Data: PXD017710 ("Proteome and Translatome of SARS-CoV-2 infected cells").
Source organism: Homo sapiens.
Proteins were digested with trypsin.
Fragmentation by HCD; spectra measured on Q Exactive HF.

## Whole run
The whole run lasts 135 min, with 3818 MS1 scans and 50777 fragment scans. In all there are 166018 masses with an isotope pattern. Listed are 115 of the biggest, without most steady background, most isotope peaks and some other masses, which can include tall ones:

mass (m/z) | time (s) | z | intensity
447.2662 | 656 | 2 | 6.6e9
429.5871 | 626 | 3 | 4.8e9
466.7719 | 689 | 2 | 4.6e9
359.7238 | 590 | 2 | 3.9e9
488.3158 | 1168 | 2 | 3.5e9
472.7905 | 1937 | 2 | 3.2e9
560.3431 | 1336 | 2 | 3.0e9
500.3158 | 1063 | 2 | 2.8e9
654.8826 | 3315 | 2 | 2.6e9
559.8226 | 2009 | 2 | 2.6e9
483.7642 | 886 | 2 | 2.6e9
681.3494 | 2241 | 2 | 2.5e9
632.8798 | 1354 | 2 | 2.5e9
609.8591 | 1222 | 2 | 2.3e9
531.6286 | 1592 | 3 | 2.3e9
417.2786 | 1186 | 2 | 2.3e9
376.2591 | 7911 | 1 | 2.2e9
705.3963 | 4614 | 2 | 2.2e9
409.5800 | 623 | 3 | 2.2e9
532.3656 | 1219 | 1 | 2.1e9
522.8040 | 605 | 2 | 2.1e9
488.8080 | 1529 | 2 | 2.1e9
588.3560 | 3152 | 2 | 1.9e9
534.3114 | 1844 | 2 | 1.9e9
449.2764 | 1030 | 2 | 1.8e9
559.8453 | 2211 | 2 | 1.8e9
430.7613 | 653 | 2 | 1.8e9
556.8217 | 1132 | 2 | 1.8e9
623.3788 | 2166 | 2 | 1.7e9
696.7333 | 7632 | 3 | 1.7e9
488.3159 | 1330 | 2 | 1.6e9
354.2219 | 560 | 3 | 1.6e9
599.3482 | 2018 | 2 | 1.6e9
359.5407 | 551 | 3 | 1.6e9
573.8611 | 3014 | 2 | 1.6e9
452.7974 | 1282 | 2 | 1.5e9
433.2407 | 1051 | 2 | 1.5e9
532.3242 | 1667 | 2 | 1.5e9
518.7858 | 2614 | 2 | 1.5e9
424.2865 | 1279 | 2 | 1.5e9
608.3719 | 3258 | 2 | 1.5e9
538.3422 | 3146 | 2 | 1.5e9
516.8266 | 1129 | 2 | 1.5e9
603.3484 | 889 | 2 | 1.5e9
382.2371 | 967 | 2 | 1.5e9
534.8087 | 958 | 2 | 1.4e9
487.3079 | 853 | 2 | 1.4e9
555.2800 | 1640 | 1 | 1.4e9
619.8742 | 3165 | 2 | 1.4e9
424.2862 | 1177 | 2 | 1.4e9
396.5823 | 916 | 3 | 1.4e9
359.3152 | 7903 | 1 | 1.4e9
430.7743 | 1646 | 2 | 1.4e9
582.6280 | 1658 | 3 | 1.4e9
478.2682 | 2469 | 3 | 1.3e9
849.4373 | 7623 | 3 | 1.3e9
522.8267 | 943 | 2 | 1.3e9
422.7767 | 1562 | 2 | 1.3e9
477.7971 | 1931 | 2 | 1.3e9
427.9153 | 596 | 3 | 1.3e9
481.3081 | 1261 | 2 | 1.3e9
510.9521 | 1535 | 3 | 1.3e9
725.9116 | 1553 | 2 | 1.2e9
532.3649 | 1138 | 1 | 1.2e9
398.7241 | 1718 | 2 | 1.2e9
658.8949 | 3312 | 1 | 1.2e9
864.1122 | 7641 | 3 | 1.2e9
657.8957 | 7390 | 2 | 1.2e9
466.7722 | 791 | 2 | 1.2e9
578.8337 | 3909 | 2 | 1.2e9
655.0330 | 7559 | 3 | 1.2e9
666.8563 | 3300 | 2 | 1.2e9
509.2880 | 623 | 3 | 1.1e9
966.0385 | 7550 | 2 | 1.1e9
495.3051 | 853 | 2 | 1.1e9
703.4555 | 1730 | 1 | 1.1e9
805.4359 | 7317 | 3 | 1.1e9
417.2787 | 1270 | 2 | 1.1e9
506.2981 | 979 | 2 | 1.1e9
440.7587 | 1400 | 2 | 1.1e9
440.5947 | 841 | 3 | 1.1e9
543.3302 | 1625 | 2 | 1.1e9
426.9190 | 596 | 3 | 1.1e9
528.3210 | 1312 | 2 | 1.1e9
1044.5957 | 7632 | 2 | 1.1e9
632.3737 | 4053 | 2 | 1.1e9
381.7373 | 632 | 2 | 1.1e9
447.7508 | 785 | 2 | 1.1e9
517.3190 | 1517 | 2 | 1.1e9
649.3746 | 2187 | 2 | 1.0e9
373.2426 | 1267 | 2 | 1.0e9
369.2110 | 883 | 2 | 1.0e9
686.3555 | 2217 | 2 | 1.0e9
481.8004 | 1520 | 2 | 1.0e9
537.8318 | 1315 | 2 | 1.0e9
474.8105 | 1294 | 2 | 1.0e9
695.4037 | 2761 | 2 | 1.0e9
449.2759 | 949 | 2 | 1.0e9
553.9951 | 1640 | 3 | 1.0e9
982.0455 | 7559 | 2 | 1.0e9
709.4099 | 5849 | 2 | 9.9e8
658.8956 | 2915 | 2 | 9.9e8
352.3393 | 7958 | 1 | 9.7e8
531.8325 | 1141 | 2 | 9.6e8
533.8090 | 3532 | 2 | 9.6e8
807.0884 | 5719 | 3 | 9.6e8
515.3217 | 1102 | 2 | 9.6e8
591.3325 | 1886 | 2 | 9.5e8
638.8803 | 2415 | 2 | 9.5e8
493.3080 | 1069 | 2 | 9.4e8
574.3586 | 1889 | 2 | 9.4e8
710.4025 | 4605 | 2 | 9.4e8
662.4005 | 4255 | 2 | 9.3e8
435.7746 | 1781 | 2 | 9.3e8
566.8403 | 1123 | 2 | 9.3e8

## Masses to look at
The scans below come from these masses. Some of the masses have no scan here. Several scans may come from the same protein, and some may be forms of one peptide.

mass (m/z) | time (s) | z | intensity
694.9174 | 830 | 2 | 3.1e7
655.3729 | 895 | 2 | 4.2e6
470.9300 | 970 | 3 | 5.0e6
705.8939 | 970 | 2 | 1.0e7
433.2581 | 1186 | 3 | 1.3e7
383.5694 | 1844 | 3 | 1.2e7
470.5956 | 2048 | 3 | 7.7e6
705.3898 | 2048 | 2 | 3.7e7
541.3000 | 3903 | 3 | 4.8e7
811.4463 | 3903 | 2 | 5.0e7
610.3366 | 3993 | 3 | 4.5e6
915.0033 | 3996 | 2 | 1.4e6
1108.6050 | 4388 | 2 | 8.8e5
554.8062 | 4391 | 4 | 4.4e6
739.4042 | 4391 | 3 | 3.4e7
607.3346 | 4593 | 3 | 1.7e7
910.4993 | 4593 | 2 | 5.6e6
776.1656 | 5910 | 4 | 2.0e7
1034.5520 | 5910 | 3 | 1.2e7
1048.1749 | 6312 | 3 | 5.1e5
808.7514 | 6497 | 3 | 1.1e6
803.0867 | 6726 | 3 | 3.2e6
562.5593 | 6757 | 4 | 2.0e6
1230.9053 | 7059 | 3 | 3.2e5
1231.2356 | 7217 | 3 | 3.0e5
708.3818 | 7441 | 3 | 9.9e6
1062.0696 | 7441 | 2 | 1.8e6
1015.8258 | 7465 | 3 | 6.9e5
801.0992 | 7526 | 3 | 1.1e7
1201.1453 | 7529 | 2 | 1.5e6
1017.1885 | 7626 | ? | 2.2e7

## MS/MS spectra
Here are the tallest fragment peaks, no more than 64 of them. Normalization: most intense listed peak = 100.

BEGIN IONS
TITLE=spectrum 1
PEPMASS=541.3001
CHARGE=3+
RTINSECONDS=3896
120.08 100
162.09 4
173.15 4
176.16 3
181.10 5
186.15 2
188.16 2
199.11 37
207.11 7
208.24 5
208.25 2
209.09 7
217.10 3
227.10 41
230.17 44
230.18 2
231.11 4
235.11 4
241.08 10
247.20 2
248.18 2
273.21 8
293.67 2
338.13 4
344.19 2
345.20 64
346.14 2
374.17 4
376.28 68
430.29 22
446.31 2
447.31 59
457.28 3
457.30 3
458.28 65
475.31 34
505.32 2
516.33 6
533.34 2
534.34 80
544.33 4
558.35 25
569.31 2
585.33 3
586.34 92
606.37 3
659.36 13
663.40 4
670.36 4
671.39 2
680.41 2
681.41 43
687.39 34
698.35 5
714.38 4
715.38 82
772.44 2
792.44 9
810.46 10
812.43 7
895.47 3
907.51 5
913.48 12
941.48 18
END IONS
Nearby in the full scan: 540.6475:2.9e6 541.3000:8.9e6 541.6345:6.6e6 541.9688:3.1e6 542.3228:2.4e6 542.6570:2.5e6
What each peak is:
y1+	376.28
y2+	447.31
y3+	534.34
y4+	681.41
y5+	810.46
y6+	907.51
b1+	345.20
b2+	458.28
b3+	586.34
b4+	715.38
b5+	812.43
b6+	941.48
y3-H2O+	516.33
y4-H2O+	663.40
y5-H2O+	792.44
b3-NH3+	569.31
b4-NH3+	698.35
a2+	430.29
a3+	558.35
a4+	687.39
a6+	913.48
EP-CO internal	199.11
FS-CO internal	207.11
EP-H2O internal	209.09
FS-H2O internal	217.10
EP internal	227.10
FS internal	235.11
PEF internal	374.17
imm(F)	120.08
whole tag	230.17
Candidate: (tmt)-DLQEPEFSAK(tmt) (confidence 0.99)
Likely co-fragmented peptide: (tmt)-VSQDLIETEK(tmt), charge 3, m/z 540.65; its peaks: y2+ 505.32, b3+ 544.33, y3+ 606.37, b4+ 659.36, b5+ 772.44

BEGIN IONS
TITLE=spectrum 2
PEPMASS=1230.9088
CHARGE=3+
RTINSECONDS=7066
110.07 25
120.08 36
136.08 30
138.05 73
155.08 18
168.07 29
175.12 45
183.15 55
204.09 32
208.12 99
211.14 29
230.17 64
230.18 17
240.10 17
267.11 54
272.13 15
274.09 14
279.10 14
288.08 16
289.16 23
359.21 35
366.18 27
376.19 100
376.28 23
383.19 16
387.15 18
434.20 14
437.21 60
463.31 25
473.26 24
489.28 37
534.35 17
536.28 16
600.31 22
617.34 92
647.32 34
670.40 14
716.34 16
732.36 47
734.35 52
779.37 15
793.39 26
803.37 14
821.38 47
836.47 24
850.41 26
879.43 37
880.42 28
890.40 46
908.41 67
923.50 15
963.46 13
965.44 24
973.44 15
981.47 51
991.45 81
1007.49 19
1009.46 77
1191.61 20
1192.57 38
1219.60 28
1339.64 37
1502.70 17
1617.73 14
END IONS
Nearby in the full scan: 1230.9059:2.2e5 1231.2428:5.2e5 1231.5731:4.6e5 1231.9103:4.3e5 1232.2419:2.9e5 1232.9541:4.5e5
What each peak is:
y1+	175.12
y2+	289.16
y3+	376.19
y4+	489.28
y5+	617.34
y6+	732.36
y7+	879.43
y8+	1007.49
y10+	1192.57
y11+	1339.64
y12+	1502.70
y13+	1617.73
b1+	359.21
b2+	473.26
b4+	647.32
b5+	734.35
b6+	821.38
b7+	908.41
b8+	1009.46
b10+	1219.60
y2-NH3+	272.13
y5-NH3+	600.31
b5-H2O+	716.34
b6-H2O+	803.37
b7-H2O+	890.40
b8-H2O+	991.45
a6+	793.39
a7+	880.42
a8+	981.47
a10+	1191.61
GP internal	155.08
PL-CO internal	183.15
PL internal	211.14
DY internal	279.10
N(deam)GPL internal	383.19
GDVD internal	387.15
imm(F)	120.08
imm(Y)	136.08
whole tag	230.17
Candidate: (tmt)-ENSSSSSTPLSN(deam)GPLNGDVDYFGQQFDQISNR (confidence 0.50); (tmt)-ENSSSSSTPLSNGPLN(deam)GDVDYFGQQFDQISNR (confidence 0.30); (tmt)-ENSSSSSTPLSNGPLNGDVDYFGQQFDQISNR as its M+1 isotope (confidence 0.10)

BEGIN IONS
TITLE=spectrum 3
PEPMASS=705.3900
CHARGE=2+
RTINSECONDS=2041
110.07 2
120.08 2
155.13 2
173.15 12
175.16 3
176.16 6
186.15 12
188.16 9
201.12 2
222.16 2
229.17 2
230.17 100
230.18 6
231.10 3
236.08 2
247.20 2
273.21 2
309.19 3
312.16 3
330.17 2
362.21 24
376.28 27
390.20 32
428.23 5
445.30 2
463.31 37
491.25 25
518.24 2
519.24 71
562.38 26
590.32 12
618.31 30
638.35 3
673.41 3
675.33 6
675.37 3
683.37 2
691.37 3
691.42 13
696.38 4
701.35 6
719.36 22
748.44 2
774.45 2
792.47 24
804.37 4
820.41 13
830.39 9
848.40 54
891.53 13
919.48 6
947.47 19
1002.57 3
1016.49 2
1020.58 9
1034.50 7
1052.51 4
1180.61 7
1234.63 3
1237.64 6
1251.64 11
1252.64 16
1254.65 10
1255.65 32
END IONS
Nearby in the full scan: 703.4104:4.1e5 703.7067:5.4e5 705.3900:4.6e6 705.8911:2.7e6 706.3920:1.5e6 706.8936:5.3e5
What each peak is:
y1+	376.28
y2+	463.31
y3+	562.38
y4+	691.42
y5+	792.47
y6+	891.53
y7+	1020.58
b1+	390.20
b2+	519.24
b3+	618.31
b4+	719.36
b5+	848.40
b6+	947.47
b7+	1034.50
y2-H2O+	445.30
y4-H2O+	673.41
y5-H2O+	774.45
y7-H2O+	1002.57
b4-H2O+	701.35
b5-H2O+	830.39
b7-H2O+	1016.49
a1+	362.21
a2+	491.25
a3+	590.32
a4+	691.37
a5+	820.41
a6+	919.48
prec-H2O++	696.38
VT internal	201.12
TE internal	231.10
EVT-H2O internal	312.16
EVT internal	330.17
whole tag	230.17
Candidate: (tmt)-C(cam)EVTEVSK(tmt) (confidence 0.99)

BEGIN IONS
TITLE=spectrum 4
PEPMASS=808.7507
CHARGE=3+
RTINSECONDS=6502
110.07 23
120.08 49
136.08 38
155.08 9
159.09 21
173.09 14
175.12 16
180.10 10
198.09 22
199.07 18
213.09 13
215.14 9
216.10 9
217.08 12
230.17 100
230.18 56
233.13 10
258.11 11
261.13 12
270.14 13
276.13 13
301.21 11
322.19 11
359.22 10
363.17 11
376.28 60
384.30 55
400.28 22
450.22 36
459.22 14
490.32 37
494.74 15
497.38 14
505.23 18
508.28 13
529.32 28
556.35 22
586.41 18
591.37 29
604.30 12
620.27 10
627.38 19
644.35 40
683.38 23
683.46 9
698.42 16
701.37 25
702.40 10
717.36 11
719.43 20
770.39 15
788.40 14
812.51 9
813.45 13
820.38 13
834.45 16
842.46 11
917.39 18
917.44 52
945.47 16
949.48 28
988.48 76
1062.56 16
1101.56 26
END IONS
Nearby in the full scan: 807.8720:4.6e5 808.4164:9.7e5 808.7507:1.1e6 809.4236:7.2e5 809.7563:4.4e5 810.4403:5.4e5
What each peak is:
y1+	376.28
y2+	490.32
y3+	591.37
y4+	719.43
y5+	834.45
y6+	949.48
y7+	1062.56
b1+	301.21
b2+	400.28
b3+	529.32
b4+	644.35
b5+	701.37
b6+	788.40
b7+	917.44
b8+	988.48
b9+	1101.56
y4-NH3+	702.40
b6-H2O+	770.39
whole tag	230.17
Candidate: (tmt)-AVEN(deam)GSEALM(ox)ILDDQTNK(tmt) as its M+1 isotope (confidence 0.90)

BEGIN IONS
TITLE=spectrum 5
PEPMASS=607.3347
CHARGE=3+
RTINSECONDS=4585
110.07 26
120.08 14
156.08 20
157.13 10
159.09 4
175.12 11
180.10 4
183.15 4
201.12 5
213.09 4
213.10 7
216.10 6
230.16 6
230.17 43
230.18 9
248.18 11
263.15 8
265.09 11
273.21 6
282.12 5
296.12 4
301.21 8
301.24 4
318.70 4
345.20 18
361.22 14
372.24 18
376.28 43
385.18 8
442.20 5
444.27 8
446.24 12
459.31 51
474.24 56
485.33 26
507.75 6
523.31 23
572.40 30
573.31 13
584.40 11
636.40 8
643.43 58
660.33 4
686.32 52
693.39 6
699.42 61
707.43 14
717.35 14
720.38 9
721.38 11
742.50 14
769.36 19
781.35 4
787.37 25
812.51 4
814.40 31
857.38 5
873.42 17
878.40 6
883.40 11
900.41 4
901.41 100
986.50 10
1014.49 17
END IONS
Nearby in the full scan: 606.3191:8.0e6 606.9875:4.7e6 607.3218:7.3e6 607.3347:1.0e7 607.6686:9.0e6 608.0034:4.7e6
What each peak is:
y1+	376.28
y2+	523.31
y3+	636.40
y3++	318.70
y4+	707.43
b1+	345.20
b2+	474.24
b4+	686.32
b5+	787.37
b6+	901.41
b7+	1014.49
y2-CH4SO+	459.31
y3-CH4SO+	572.40
y4-CH4SO+	643.43
y5-CH4SO+	742.50
b5-H2O+	769.36
b6-H2O+	883.40
a2+	446.24
a6+	873.42
a7+	986.50
whole tag	230.17
Candidate: (tmt)-DEPDTNLVALM(ox)K(tmt) (confidence 0.99)
Likely co-fragmented peptide: (tmt)-AALVDLEPGTM(ox)DSVR, charge 3, m/z 606.99; its peaks: y1+ 175.12, y3+ 361.22, b2+ 372.24, b3+ 485.33, b4+ 584.40, b5+ 699.42, y7+ 781.35, b6+ 812.51, y8+ 878.40

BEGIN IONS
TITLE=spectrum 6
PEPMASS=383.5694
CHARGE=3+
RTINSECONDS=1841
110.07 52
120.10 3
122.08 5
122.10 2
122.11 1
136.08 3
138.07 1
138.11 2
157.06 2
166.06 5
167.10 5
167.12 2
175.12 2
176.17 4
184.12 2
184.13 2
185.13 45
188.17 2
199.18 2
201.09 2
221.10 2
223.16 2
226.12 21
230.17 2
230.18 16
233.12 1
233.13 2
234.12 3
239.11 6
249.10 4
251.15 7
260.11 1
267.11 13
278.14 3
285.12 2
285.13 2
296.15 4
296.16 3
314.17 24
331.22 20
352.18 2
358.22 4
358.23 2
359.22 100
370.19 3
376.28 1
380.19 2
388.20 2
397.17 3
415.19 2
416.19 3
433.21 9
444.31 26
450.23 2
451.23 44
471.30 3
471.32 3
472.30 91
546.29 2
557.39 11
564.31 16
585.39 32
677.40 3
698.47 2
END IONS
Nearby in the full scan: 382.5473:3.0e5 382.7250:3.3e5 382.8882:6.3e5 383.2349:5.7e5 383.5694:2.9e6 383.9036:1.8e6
What each peak is:
y1+	175.12
y4+	564.31
y5+	677.40
b1+	359.22
b2+	472.30
b3+	585.39
a1+	331.22
a2+	444.31
a3+	557.39
whole tag	230.17
Candidate: (tmt)-ELLEFLR (confidence 0.55); other (confidence 0.45)

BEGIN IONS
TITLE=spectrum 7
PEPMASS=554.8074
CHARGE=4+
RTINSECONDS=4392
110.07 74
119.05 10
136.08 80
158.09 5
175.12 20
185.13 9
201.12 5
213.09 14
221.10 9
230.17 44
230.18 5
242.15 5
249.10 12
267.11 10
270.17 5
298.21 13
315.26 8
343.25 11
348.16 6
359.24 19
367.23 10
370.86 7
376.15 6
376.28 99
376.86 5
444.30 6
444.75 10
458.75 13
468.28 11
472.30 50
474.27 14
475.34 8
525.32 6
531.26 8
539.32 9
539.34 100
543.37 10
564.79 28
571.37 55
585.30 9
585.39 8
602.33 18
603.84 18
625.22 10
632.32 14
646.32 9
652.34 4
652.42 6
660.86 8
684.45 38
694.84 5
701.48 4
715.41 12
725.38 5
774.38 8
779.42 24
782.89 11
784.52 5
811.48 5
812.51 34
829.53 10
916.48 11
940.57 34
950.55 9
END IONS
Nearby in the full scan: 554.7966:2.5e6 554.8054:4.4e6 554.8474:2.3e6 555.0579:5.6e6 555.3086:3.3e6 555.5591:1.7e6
What each peak is:
y1+	376.28
y2+	539.34
y2++	270.17
y3+	652.42
b1+	343.25
b2+	472.30
b3+	571.37
b4+	684.45
b5+	812.51
b6+	940.57
b7++	539.32
b8++	603.84
b9++	660.86
b10++	725.38
b11++	782.89
b9-NH3++	652.34
b11-NH3++	774.38
a1+	315.26
a2+	444.30
a3+	543.37
a5+	784.52
LQ internal	242.15
HE-H2O internal	249.10
HE internal	267.11
imm(H)	110.07
imm(Y)	136.08
whole tag	230.17
Candidate: (tmt)-IEVLQQHENEDIYK(tmt) (confidence 0.99)

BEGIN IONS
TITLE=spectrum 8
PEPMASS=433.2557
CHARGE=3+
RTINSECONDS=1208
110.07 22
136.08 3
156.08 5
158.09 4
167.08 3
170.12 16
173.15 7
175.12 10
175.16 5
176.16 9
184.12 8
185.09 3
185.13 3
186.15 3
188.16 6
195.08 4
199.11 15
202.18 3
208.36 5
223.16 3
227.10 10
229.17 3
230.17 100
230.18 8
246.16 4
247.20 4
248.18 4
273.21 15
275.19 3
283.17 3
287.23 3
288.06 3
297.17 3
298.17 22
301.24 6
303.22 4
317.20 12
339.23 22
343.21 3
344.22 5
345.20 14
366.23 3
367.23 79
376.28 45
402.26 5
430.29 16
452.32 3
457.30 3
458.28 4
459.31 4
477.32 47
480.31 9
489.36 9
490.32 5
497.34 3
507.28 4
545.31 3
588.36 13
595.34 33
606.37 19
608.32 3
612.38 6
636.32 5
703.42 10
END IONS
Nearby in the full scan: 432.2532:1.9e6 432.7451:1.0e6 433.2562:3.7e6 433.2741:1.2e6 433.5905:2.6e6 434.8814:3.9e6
What each peak is:
y1+	376.28
y2+	477.32
y3+	606.37
y4+	703.42
b1+	367.23
b1++	184.12
b2+	480.31
b3+	595.34
b3++	298.17
y2-H2O+	459.31
y3-H2O+	588.36
y4-H2O++	343.21
a1+	339.23
a2+	452.32
PE-CO internal	199.11
PE internal	227.10
imm(H)	110.07
whole tag	230.17
Candidate: (tmt)-HIDPETK(tmt) (confidence 0.99)

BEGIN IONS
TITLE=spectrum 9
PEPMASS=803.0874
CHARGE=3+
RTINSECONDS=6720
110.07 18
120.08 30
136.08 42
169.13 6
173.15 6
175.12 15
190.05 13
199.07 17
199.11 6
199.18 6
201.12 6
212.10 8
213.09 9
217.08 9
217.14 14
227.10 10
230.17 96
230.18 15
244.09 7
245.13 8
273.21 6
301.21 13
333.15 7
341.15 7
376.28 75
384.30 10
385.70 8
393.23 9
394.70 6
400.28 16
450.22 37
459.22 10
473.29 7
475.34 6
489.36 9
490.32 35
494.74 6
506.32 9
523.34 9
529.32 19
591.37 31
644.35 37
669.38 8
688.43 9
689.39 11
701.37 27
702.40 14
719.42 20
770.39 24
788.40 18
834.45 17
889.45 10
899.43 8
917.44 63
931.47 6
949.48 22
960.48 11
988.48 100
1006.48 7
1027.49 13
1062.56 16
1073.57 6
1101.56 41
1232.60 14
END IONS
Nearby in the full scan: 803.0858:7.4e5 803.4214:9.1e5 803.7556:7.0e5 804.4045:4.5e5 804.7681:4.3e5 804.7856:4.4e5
What each peak is:
y1+	376.28
y2+	490.32
y3+	591.37
y4+	719.42
y5+	834.45
y6+	949.48
y7+	1062.56
b1+	301.21
b2+	400.28
b3+	529.32
b4+	644.35
b5+	701.37
b6+	788.40
b7+	917.44
b8+	988.48
b9+	1101.56
b10+	1232.60
y2-NH3+	473.29
y4-NH3+	702.40
y6-H2O+	931.47
b6-H2O+	770.39
b7-H2O+	899.43
a1+	273.21
a7+	889.45
a8+	960.48
a9+	1073.57
SE-H2O internal	199.07
SE internal	217.08
LM-CO internal	217.14
DQ internal	244.09
LM internal	245.13
whole tag	230.17
Candidate: (tmt)-AVEN(deam)GSEALMILDDQTNK(tmt) (confidence 0.99)

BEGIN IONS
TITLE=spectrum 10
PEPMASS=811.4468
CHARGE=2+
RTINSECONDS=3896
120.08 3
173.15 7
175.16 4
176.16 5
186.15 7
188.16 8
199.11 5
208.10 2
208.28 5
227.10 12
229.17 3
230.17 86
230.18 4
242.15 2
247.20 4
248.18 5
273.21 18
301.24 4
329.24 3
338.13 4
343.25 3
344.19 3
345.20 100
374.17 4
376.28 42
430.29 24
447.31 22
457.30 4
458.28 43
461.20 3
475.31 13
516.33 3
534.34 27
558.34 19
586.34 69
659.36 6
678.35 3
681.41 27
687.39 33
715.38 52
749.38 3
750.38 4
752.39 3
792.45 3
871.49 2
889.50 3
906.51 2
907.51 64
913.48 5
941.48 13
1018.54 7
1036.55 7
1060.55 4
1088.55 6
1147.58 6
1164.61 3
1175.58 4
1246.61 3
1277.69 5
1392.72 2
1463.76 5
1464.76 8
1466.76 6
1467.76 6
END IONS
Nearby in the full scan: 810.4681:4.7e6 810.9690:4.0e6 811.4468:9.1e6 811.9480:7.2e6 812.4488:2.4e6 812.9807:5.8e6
The same neutral mass as scan 1, in a different charge state and at about the same time. The peaks in common include that scan's b3+, b4+, b6+, y1+, y2+, y3+, y4+ and y6+.
What each peak is:
y1+	376.28
y2+	447.31
y3+	534.34
y4+	681.41
y6+	907.51
y7+	1036.55
y8+	1164.61
y9+	1277.69
b1+	345.20
b2+	458.28
b3+	586.34
b4+	715.38
b6+	941.48
b7+	1088.55
b8+	1175.58
b9+	1246.61
y3-H2O+	516.33
y5-H2O+	792.45
y6-H2O+	889.50
y7-H2O+	1018.54
y8-NH3+	1147.58
a2+	430.29
a3+	558.34
a4+	687.39
a6+	913.48
a7+	1060.55
EP-CO internal	199.11
EP internal	227.10
LQ internal	242.15
PEF internal	374.17
PEFS internal	461.20
imm(F)	120.08
whole tag	230.17
Candidate: (tmt)-DLQEPEFSAK(tmt) (confidence 0.99)

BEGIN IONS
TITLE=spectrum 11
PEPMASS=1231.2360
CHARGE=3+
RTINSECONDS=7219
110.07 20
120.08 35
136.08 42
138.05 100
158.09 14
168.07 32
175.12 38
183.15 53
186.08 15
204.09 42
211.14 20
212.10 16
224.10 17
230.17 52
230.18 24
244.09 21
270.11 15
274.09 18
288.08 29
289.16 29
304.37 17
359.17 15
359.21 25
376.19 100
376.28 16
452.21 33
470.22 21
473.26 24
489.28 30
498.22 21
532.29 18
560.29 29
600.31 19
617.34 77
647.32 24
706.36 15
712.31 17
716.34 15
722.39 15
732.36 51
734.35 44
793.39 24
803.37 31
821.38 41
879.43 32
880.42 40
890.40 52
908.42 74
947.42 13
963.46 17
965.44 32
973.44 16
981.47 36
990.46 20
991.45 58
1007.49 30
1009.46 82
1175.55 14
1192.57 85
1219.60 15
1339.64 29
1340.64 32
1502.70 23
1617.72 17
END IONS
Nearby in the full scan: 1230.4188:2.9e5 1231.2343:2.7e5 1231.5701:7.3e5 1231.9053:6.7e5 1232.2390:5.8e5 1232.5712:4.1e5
What each peak is:
y1+	175.12
y2+	289.16
y3+	376.19
y4+	489.28
y5+	617.34
y6+	732.36
y7+	879.43
y8+	1007.49
y10+	1192.57
y11+	1339.64
y12+	1502.70
y13+	1617.72
b1+	359.21
b2+	473.26
b3+	560.29
b4+	647.32
b5+	734.35
b6+	821.38
b7+	908.42
b8+	1009.46
b10+	1219.60
y1-NH3+	158.09
y3-NH3+	359.17
y5-NH3+	600.31
y8-NH3+	990.46
y10-NH3+	1175.55
b5-H2O+	716.34
b6-H2O+	803.37
b7-H2O+	890.40
b8-H2O+	991.45
a3+	532.29
a5+	706.36
a6+	793.39
a7+	880.42
a8+	981.47
PL-CO internal	183.15
PL internal	211.14
DQ internal	244.09
N(deam)GP internal	270.11
PLSN(deam)G internal	470.22
imm(F)	120.08
imm(Y)	136.08
whole tag	230.17
y11+ isotope	1340.64
Candidate: (tmt)-ENSSSSSTPLSN(deam)GPLNGDVDYFGQQFDQISNR as its M+1 isotope (confidence 0.55); (tmt)-ENSSSSSTPLSNGPLN(deam)GDVDYFGQQFDQISNR as its M+1 isotope (confidence 0.30)

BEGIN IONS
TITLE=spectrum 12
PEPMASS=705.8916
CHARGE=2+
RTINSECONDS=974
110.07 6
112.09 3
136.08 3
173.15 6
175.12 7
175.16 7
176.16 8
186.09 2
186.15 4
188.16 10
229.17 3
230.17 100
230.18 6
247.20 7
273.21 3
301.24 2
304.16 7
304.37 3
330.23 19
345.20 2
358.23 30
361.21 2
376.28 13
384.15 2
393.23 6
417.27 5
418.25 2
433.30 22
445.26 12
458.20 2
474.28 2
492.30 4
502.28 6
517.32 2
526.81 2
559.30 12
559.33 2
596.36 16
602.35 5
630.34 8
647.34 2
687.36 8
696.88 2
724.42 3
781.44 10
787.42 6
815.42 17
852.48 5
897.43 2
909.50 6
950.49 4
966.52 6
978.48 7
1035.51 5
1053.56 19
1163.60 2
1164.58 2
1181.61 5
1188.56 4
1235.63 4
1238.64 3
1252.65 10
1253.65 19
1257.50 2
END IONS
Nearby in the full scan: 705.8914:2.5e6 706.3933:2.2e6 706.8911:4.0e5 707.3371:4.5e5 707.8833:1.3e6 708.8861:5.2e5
What each peak is:
y1+	376.28
y2+	433.30
y3+	596.36
y4+	724.42
y5+	781.44
y6+	852.48
y7+	909.50
y8+	966.52
y9+	1053.56
b1+	358.23
b2+	445.26
b3+	502.28
b4+	559.30
b5+	630.34
b6+	687.36
b7+	815.42
b8+	978.48
b9+	1035.51
a1+	330.23
a2+	417.27
a3+	474.28
a5+	602.35
a7+	787.42
a8+	950.49
prec-H2O++	696.88
GQ internal	186.09
imm(Y)	136.08
whole tag	230.17
Candidate: (tmt)-QSGGAGQYGK(tmt) (confidence 0.99)

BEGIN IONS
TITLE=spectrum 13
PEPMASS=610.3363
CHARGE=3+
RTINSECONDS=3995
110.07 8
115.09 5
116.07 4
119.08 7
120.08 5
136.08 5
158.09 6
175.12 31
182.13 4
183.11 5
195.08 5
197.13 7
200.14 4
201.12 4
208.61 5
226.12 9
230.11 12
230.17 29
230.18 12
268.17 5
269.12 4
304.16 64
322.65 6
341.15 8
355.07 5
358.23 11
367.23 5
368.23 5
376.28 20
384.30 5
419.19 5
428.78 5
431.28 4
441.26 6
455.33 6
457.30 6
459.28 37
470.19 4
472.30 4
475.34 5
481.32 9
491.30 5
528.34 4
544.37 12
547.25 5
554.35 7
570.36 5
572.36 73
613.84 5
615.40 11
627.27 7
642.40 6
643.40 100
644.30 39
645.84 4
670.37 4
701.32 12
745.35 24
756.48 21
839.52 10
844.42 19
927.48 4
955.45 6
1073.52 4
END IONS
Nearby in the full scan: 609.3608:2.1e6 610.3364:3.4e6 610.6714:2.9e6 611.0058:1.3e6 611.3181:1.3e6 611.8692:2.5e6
What each peak is:
y1+	175.12
y2+	304.16
y3+	419.19
y4+	547.25
y5+	644.30
y5++	322.65
y6+	745.35
y7+	844.42
y9+	1073.52
b2+	358.23
b3+	459.28
b4+	572.36
b5+	643.40
b6+	756.48
y1-NH3+	158.09
y5-NH3+	627.27
y8-NH3+	955.45
b3-H2O+	441.26
b4-H2O+	554.35
b7-H2O+	839.52
a3+	431.28
a4+	544.37
a5+	615.40
VT-H2O internal	183.11
VT internal	201.12
PQ internal	226.12
TQ internal	230.11
PQD internal	341.15
PQDE internal	470.19
whole tag	230.17
Candidate: (tmt)-GATLALTQVTPQDER (confidence 0.99)

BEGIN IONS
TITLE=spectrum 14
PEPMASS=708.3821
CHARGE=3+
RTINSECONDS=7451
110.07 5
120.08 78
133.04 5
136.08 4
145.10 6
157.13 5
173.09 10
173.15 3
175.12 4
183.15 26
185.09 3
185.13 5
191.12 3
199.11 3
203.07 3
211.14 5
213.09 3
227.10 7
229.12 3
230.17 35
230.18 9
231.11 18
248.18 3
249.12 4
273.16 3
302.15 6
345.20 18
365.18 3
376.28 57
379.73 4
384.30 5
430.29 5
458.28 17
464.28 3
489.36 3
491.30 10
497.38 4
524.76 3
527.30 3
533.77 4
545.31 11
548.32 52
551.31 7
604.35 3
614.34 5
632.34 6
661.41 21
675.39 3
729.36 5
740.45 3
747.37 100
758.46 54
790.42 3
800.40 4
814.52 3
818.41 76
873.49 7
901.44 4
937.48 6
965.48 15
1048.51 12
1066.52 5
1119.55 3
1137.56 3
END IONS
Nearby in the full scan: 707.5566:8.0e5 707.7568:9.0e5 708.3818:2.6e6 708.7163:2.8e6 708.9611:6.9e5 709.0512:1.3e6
What each peak is:
y1+	376.28
y2+	491.30
y3+	548.32
y4+	661.41
y5+	758.46
y5++	379.73
y6+	873.49
b1+	345.20
b2+	458.28
b3+	545.31
b4+	632.34
b5+	747.37
b6+	818.41
b7+	965.48
b8+	1066.52
b9+	1137.56
y5-H2O+	740.45
b3-H2O+	527.30
b4-H2O+	614.34
b5-H2O+	729.36
b6-H2O+	800.40
b8-H2O+	1048.51
b9-H2O+	1119.55
a2+	430.29
a4+	604.35
a6+	790.42
a7+	937.48
TA-CO internal	145.10
AL-CO internal	157.13
TA internal	173.09
PL-CO internal	183.15
DP-CO internal	185.09
AL internal	185.13
SD internal	203.07
PL internal	211.14
DP internal	213.09
LD internal	229.12
FT-H2O internal	231.11
FT internal	249.12
imm(F)	120.08
whole tag	230.17
Candidate: (tmt)-DISSDAFTALDPLGDK(tmt) (confidence 0.99)

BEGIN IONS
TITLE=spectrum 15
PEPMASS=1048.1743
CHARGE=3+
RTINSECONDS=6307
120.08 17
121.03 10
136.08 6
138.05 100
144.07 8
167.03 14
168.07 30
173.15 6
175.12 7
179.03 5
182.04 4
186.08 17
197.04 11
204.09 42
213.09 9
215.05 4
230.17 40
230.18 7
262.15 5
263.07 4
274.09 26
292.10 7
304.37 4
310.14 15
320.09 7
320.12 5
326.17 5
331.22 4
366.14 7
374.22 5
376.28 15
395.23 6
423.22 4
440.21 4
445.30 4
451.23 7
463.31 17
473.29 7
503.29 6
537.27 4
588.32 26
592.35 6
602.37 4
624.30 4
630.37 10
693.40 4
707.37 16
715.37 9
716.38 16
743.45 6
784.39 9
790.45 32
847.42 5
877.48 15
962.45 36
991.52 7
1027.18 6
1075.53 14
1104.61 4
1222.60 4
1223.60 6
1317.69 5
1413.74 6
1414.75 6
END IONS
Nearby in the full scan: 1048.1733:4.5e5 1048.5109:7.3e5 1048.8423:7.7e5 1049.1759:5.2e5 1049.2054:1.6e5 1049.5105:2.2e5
What each peak is:
y1+	376.28
y2+	463.31
y3+	592.35
y4+	693.40
y5+	790.45
y6+	877.48
y7+	991.52
y8+	1104.61
y11+	1413.74
y11++	707.37
b2+	374.22
b3+	473.29
b4+	588.32
b5+	716.38
b6+	847.42
b7+	962.45
b8+	1075.53
b9+	1222.60
a3+	445.30
PPD internal	310.14
GDM(ox) internal	320.09
FGD internal	320.12
PDL internal	326.17
PPDL internal	423.22
PDLN internal	440.21
PPDLN internal	537.27
PPDLNS internal	624.30
imm(F)	120.08
whole tag	230.17
y11+ isotope	1414.75
Candidate: (tmt)-SGVDQMDLFGDM(ox)STPPDLNSPTESK(tmt) (confidence 0.99)

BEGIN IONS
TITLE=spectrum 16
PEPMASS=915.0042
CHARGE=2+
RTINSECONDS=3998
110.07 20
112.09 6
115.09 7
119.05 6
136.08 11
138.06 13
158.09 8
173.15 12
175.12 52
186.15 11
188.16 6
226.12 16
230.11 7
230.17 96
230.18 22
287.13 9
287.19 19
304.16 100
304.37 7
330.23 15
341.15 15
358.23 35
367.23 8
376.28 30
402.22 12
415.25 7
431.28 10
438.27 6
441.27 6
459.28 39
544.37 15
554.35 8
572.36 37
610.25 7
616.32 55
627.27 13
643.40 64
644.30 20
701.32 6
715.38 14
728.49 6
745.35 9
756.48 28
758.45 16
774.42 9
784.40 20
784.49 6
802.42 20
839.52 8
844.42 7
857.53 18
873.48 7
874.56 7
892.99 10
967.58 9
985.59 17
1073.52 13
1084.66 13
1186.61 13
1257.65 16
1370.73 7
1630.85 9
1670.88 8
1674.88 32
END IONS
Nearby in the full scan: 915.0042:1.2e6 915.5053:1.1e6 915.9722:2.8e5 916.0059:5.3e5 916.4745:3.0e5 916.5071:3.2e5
Same neutral mass as scan 13, in a different charge state and at about the same time. Recurring here: scan 13's b5+, b6+, y1+, y2+, y5+, y6+, y7+ and y9+.
What each peak is:
y1+	175.12
y2+	304.16
y5+	644.30
y6+	745.35
y7+	844.42
y9+	1073.52
y10+	1186.61
y11+	1257.65
y12+	1370.73
b1+	287.19
b2+	358.23
b3+	459.28
b4+	572.36
b5+	643.40
b6+	756.48
b7+	857.53
b8+	985.59
b9+	1084.66
y1-NH3+	158.09
y2-NH3+	287.13
y5-NH3+	627.27
b3-H2O+	441.27
b4-H2O+	554.35
b7-H2O+	839.52
b8-H2O+	967.58
a2+	330.23
a3+	431.28
a4+	544.37
a6+	728.49
PQ internal	226.12
TQ internal	230.11
PQD internal	341.15
imm(R-NH3)	112.09
whole tag	230.17
Candidate: (tmt)-GATLALTQVTPQDER (confidence 0.99)

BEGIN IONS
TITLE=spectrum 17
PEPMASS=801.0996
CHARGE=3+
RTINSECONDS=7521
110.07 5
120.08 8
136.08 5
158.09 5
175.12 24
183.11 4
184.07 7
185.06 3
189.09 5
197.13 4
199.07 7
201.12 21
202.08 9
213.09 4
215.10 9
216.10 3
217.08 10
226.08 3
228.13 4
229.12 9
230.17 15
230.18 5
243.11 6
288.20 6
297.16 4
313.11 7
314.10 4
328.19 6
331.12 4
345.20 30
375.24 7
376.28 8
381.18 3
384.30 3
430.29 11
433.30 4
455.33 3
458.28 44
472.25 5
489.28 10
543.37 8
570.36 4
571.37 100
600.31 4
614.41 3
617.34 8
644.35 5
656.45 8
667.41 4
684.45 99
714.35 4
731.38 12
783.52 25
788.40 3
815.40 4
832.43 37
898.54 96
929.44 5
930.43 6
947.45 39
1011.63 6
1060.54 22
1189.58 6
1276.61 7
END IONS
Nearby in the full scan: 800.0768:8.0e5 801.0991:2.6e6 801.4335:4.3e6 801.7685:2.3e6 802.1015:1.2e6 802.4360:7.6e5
What each peak is:
y1+	175.12
y2+	288.20
y3+	375.24
y4+	489.28
y5+	617.34
y6+	731.38
y7+	832.43
y8+	947.45
y9+	1060.54
y10+	1189.58
y11+	1276.61
b1+	345.20
b2+	458.28
b3+	571.37
b4+	684.45
b5+	783.52
b6+	898.54
b7+	1011.63
y1-NH3+	158.09
y4-NH3+	472.25
y5-NH3+	600.31
y6-NH3+	714.35
y7-NH3+	815.40
y8-H2O+	929.44
y8-NH3+	930.43
a2+	430.29
a3+	543.37
a4+	656.45
SL-H2O internal	183.11
NS-H2O internal	184.07
SE-CO internal	189.09
SE-H2O internal	199.07
SL internal	201.12
NS internal	202.08
VD internal	215.10
TN internal	216.10
SE internal	217.08
LN internal	228.13
DL internal	229.12
NQ internal	243.11
NSE-H2O internal	313.11
LVD internal	328.19
NSE internal	331.12
whole tag	230.17
Candidate: (tmt)-DILLVDLNSEIDTNQNSLR (confidence 0.99)

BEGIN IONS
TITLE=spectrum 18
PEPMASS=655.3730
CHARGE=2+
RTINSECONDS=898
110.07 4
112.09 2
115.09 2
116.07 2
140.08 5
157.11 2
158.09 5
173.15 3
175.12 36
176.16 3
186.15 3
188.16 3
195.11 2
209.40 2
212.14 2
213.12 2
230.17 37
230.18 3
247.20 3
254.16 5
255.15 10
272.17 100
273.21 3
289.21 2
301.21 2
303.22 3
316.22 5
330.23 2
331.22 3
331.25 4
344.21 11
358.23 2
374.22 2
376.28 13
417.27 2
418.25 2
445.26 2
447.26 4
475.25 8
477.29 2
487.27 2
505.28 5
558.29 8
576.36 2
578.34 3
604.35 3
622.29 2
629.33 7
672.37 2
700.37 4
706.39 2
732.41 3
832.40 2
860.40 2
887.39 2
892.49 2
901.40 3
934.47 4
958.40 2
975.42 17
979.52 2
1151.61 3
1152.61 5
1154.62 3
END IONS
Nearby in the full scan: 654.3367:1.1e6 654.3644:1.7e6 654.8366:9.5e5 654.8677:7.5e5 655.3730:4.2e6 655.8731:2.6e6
What each peak is:
y1+	376.28
y3+	578.34
y4+	706.39
y6+	892.49
y7+	979.52
b1+	331.22
b2+	418.25
b3+	505.28
b4+	604.35
b5+	732.41
b7+	934.47
b3-H2O+	487.27
a1+	303.22
a3+	477.29
a4+	576.36
whole tag	230.17
Candidate: (tmt)-TSSVQSDK(tmt) (confidence 0.90)

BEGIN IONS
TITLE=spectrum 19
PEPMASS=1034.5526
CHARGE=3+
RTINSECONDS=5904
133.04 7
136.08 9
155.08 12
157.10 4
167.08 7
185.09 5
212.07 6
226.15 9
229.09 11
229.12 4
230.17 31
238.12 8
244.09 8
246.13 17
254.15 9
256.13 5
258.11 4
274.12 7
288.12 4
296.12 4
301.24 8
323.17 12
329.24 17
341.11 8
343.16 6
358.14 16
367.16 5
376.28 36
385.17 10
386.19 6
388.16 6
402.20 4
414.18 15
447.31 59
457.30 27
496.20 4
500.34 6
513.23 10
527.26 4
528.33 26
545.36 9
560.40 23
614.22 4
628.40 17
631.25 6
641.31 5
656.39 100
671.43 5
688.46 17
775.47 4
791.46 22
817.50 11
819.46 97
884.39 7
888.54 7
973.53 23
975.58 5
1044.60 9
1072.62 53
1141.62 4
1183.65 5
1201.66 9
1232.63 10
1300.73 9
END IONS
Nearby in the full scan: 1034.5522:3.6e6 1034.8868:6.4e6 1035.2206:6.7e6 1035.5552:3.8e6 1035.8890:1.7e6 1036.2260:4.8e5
What each peak is:
y1+	376.28
y2+	447.31
y3+	560.40
y4+	688.46
y5+	817.50
y6+	888.54
y7+	975.58
y9+	1201.66
y10+	1300.73
b1+	329.24
b2+	457.30
b3+	528.33
b4+	656.39
b5+	819.46
b7+	973.53
b9+	1232.63
y4-NH3+	671.43
y9-H2O+	1183.65
a1+	301.24
a3+	500.34
a4+	628.40
a5+	791.46
PG internal	155.08
GV internal	157.10
PS-H2O internal	167.08
PS internal	185.09
NN internal	229.09
EV internal	229.12
PSA-H2O internal	238.12
NE internal	244.09
C(cam)I-CO internal	246.13
PGV internal	254.15
PSA internal	256.13
EQ internal	258.11
C(cam)I internal	274.12
SAE internal	288.12
NEV internal	343.16
NNE internal	358.14
EPSA internal	385.17
C(cam)IN internal	388.16
PGVC(cam) internal	414.18
PSAEQ internal	513.23
PGVC(cam)I internal	527.26
PGVC(cam)IN internal	641.31
imm(C(cam))	133.04
imm(Y)	136.08
whole tag	230.17
Candidate: (tmt)-VQAQYPGVC(cam)INNEVVEPSAEQIAK(tmt) (confidence 0.99)

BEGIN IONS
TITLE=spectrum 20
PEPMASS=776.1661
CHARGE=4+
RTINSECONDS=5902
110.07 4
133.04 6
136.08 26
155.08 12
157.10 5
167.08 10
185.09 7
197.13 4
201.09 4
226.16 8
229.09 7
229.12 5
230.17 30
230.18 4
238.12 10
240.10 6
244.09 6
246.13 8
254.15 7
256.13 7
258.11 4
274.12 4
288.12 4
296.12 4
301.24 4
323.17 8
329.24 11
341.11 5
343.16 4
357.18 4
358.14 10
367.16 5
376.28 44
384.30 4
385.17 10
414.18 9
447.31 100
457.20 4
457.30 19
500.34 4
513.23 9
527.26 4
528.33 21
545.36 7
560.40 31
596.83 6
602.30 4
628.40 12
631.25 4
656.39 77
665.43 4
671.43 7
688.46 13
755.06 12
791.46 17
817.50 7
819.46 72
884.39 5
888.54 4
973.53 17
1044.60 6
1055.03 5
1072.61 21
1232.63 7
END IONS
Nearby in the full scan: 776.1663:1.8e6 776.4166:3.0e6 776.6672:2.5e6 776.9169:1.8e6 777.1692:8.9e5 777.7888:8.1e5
Same neutral mass as scan 19, in a different charge state and at about the same time. Shared peaks include scan 19's b7+, b9+, y1+, y2+, y3+, y4+, y5+ and y6+.
What each peak is:
y1+	376.28
y2+	447.31
y3+	560.40
y4+	688.46
y5+	817.50
y6+	888.54
b1+	329.24
b2+	457.30
b3+	528.33
b4+	656.39
b5+	819.46
b7+	973.53
b8+	1072.61
b9+	1232.63
y4-NH3+	671.43
a1+	301.24
a3+	500.34
a4+	628.40
a5+	791.46
a8+	1044.60
PG internal	155.08
GV internal	157.10
PS-H2O internal	167.08
PS internal	185.09
AE internal	201.09
NN internal	229.09
EV internal	229.12
PSA-H2O internal	238.12
EQ-H2O internal	240.10
NE internal	244.09
C(cam)I-CO internal	246.13
PGV internal	254.15
PSA internal	256.13
EQ internal	258.11
C(cam)I internal	274.12
SAE internal	288.12
NEV internal	343.16
NNE internal	358.14
EPSA internal	385.17
PGVC(cam) internal	414.18
NNEV internal	457.20
PSAEQ internal	513.23
PGVC(cam)I internal	527.26
imm(C(cam))	133.04
imm(Y)	136.08
whole tag	230.17
Candidate: (tmt)-VQAQYPGVC(cam)INNEVVEPSAEQIAK(tmt) (confidence 0.99)

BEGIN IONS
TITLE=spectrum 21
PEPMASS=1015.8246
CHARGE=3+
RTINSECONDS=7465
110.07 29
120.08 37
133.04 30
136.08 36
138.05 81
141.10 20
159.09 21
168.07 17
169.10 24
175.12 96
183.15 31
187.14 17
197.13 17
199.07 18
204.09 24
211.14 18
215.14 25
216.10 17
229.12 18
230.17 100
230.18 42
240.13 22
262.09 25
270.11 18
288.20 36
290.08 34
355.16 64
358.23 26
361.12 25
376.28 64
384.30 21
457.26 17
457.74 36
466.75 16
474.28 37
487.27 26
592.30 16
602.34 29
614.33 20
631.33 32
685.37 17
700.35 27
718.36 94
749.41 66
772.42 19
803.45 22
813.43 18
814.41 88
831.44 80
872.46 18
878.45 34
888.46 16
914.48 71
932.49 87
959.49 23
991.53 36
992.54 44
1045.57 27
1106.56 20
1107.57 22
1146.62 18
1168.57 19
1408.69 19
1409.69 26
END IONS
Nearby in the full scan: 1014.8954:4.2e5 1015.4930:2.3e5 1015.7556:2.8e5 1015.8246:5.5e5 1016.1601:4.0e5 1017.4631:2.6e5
What each peak is:
y1+	175.12
y2+	288.20
y3+	474.28
y4+	602.34
y5+	749.41
y6+	878.45
y7+	991.53
y8+	1106.56
y11+	1408.69
b1+	358.23
b2+	487.27
b4+	631.33
b5+	718.36
b6+	831.44
b7+	932.49
b8+	1045.57
b9+	1146.62
y3-NH3+	457.26
b5-H2O+	700.35
b6-H2O+	813.43
b6-NH3+	814.41
b7-H2O+	914.48
a6+	803.45
LT-CO internal	187.14
LT-H2O internal	197.13
LT internal	215.14
SQ internal	216.10
DL internal	229.12
TC(cam) internal	262.09
C(cam)E internal	290.08
C(cam)EA internal	361.12
imm(F)	120.08
imm(C(cam))	133.04
imm(W)	159.09
whole tag	230.17
y7+ isotope	992.54
y8+ isotope	1107.57
y11+ isotope	1409.69
Candidate: (tmt)-QEGSSLTLTC(cam)EAESSQDLEFQWLR as its M+2 isotope (confidence 0.99)

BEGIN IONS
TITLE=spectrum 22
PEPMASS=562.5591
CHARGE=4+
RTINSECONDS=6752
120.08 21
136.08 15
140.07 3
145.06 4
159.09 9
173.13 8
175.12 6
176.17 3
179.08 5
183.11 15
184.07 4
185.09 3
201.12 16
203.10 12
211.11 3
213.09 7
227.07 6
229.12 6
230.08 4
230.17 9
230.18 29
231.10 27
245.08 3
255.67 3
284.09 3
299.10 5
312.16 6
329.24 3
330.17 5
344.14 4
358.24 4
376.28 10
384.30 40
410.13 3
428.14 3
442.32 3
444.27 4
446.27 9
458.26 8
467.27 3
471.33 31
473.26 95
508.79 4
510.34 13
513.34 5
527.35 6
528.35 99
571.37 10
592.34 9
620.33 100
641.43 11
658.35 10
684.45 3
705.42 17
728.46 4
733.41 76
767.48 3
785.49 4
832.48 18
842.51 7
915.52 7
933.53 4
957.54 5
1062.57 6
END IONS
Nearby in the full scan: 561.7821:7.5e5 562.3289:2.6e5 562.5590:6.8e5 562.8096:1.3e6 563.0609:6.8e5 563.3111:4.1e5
What each peak is: no ion series assigned
Candidate: unassigned

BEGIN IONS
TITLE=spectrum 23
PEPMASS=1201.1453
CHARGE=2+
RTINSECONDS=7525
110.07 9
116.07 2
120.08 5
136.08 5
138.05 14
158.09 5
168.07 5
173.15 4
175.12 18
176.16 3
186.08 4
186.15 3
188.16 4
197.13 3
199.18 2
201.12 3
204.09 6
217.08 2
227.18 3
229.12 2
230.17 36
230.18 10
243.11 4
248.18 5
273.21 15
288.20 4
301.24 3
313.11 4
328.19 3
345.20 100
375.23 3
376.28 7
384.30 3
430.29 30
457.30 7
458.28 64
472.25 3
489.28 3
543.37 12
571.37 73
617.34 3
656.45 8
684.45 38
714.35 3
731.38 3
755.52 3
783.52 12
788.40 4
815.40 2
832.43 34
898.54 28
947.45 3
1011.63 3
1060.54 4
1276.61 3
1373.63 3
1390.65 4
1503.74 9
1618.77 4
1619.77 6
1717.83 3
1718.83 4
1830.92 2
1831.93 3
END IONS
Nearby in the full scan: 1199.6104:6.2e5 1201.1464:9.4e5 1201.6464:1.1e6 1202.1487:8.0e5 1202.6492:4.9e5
Same neutral mass as scan 17, at another charge and at about the same time. Shared peaks include scan 17's y3+, y4+, y5+, y6+, y7+, y8+, y9+ and y11+.
What each peak is:
y1+	175.12
y2+	288.20
y3+	375.23
y4+	489.28
y5+	617.34
y6+	731.38
y7+	832.43
y8+	947.45
y9+	1060.54
y11+	1276.61
y12+	1390.65
y13+	1503.74
y14+	1618.77
y15+	1717.83
y16+	1830.92
b1+	345.20
b2+	458.28
b3+	571.37
b4+	684.45
b5+	783.52
b6+	898.54
b7+	1011.63
y1-NH3+	158.09
y4-NH3+	472.25
y6-NH3+	714.35
y7-NH3+	815.40
y12-NH3+	1373.63
a2+	430.29
a3+	543.37
a4+	656.45
a5+	755.52
IL-CO internal	199.18
SL internal	201.12
SE internal	217.08
IL internal	227.18
DL internal	229.12
NQ internal	243.11
LVD internal	328.19
whole tag	230.17
y14+ isotope	1619.77
y15+ isotope	1718.83
y16+ isotope	1831.93
Candidate: (tmt)-DILLVDLNSEIDTNQNSLR (confidence 0.99)

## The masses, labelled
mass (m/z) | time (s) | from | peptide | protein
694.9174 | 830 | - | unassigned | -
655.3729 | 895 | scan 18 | (tmt)-TSSVQSDK(tmt) | N4BP2
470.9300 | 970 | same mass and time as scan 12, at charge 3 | (tmt)-QSGGAGQYGK(tmt) | GFM1
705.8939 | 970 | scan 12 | (tmt)-QSGGAGQYGK(tmt) | GFM1
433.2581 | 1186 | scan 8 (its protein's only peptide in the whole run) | (tmt)-HIDPETK(tmt) | MUC17 (rests on one peptide)
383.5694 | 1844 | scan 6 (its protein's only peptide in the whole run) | (tmt)-ELLEFLR (uncertain) | SNX22, if the peptide is right (rests on one peptide)
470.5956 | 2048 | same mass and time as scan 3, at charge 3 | (tmt)-C(cam)EVTEVSK(tmt) | AHSA1
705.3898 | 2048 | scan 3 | (tmt)-C(cam)EVTEVSK(tmt) | AHSA1
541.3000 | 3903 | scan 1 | (tmt)-DLQEPEFSAK(tmt) | HNMT
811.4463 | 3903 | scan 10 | (tmt)-DLQEPEFSAK(tmt) | HNMT
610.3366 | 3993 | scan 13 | (tmt)-GATLALTQVTPQDER | MCAM
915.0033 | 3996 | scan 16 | (tmt)-GATLALTQVTPQDER | MCAM
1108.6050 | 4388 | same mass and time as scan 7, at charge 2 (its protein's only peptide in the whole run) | (tmt)-IEVLQQHENEDIYK(tmt) | KPNA3 (rests on one peptide)
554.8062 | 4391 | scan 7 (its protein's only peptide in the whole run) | (tmt)-IEVLQQHENEDIYK(tmt) | KPNA3 (rests on one peptide)
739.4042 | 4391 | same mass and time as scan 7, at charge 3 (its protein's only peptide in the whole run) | (tmt)-IEVLQQHENEDIYK(tmt) | KPNA3 (rests on one peptide)
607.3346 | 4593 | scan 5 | (tmt)-DEPDTNLVALM(ox)K(tmt) | AHSA1
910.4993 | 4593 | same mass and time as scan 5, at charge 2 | (tmt)-DEPDTNLVALM(ox)K(tmt) | AHSA1
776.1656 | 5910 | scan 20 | (tmt)-VQAQYPGVC(cam)INNEVVEPSAEQIAK(tmt) | HNMT
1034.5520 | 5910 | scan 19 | (tmt)-VQAQYPGVC(cam)INNEVVEPSAEQIAK(tmt) | HNMT
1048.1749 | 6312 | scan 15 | (tmt)-SGVDQMDLFGDM(ox)STPPDLNSPTESK(tmt) | DAB2
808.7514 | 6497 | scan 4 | (tmt)-AVEN(deam)GSEALM(ox)ILDDQTNK(tmt) as its M+1 isotope | DAB2
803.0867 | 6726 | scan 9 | (tmt)-AVEN(deam)GSEALMILDDQTNK(tmt) | DAB2
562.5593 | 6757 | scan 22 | unassigned | -
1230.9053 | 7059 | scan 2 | (tmt)-ENSSSSSTPLSN(deam)GPLNGDVDYFGQQFDQISNR (uncertain) | DAB2
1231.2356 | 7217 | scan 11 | (tmt)-ENSSSSSTPLSN(deam)GPLNGDVDYFGQQFDQISNR as its M+1 isotope (uncertain) | DAB2
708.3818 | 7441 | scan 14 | (tmt)-DISSDAFTALDPLGDK(tmt) | DAB2
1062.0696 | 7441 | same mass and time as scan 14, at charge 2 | (tmt)-DISSDAFTALDPLGDK(tmt) | DAB2
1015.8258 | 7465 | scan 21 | (tmt)-QEGSSLTLTC(cam)EAESSQDLEFQWLR as its M+2 isotope | MCAM
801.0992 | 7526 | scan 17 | (tmt)-DILLVDLNSEIDTNQNSLR | DAB2
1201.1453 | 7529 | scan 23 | (tmt)-DILLVDLNSEIDTNQNSLR | DAB2
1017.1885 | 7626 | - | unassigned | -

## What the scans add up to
- Scans 1, 10, 19 and 20: 2 peptides of Histamine N-methyltransferase (HNMT, P50135). These scans cover residues 74-97 and 265-274 of its 292 residues.
- Scans 2, 4, 9, 11, 14, 15, 17 and 23: 5 peptides of Disabled homolog 2 (DAB2, P98082). These scans cover residues 188-205, 208-251, 322-353 and 631-646 of its 770 residues.
- Scans 3 and 5: 2 peptides of Activator of 90 kDa heat shock protein ATPase homolog 1 (AHSA1, O95433). These scans cover residues 56-63 and 126-137 of its 338 residues.
- Scans 13, 16 and 21: 2 peptides of Cell surface glycoprotein MUC18 (MCAM, P43121). These scans cover residues 98-112 and 356-379 of its 646 residues.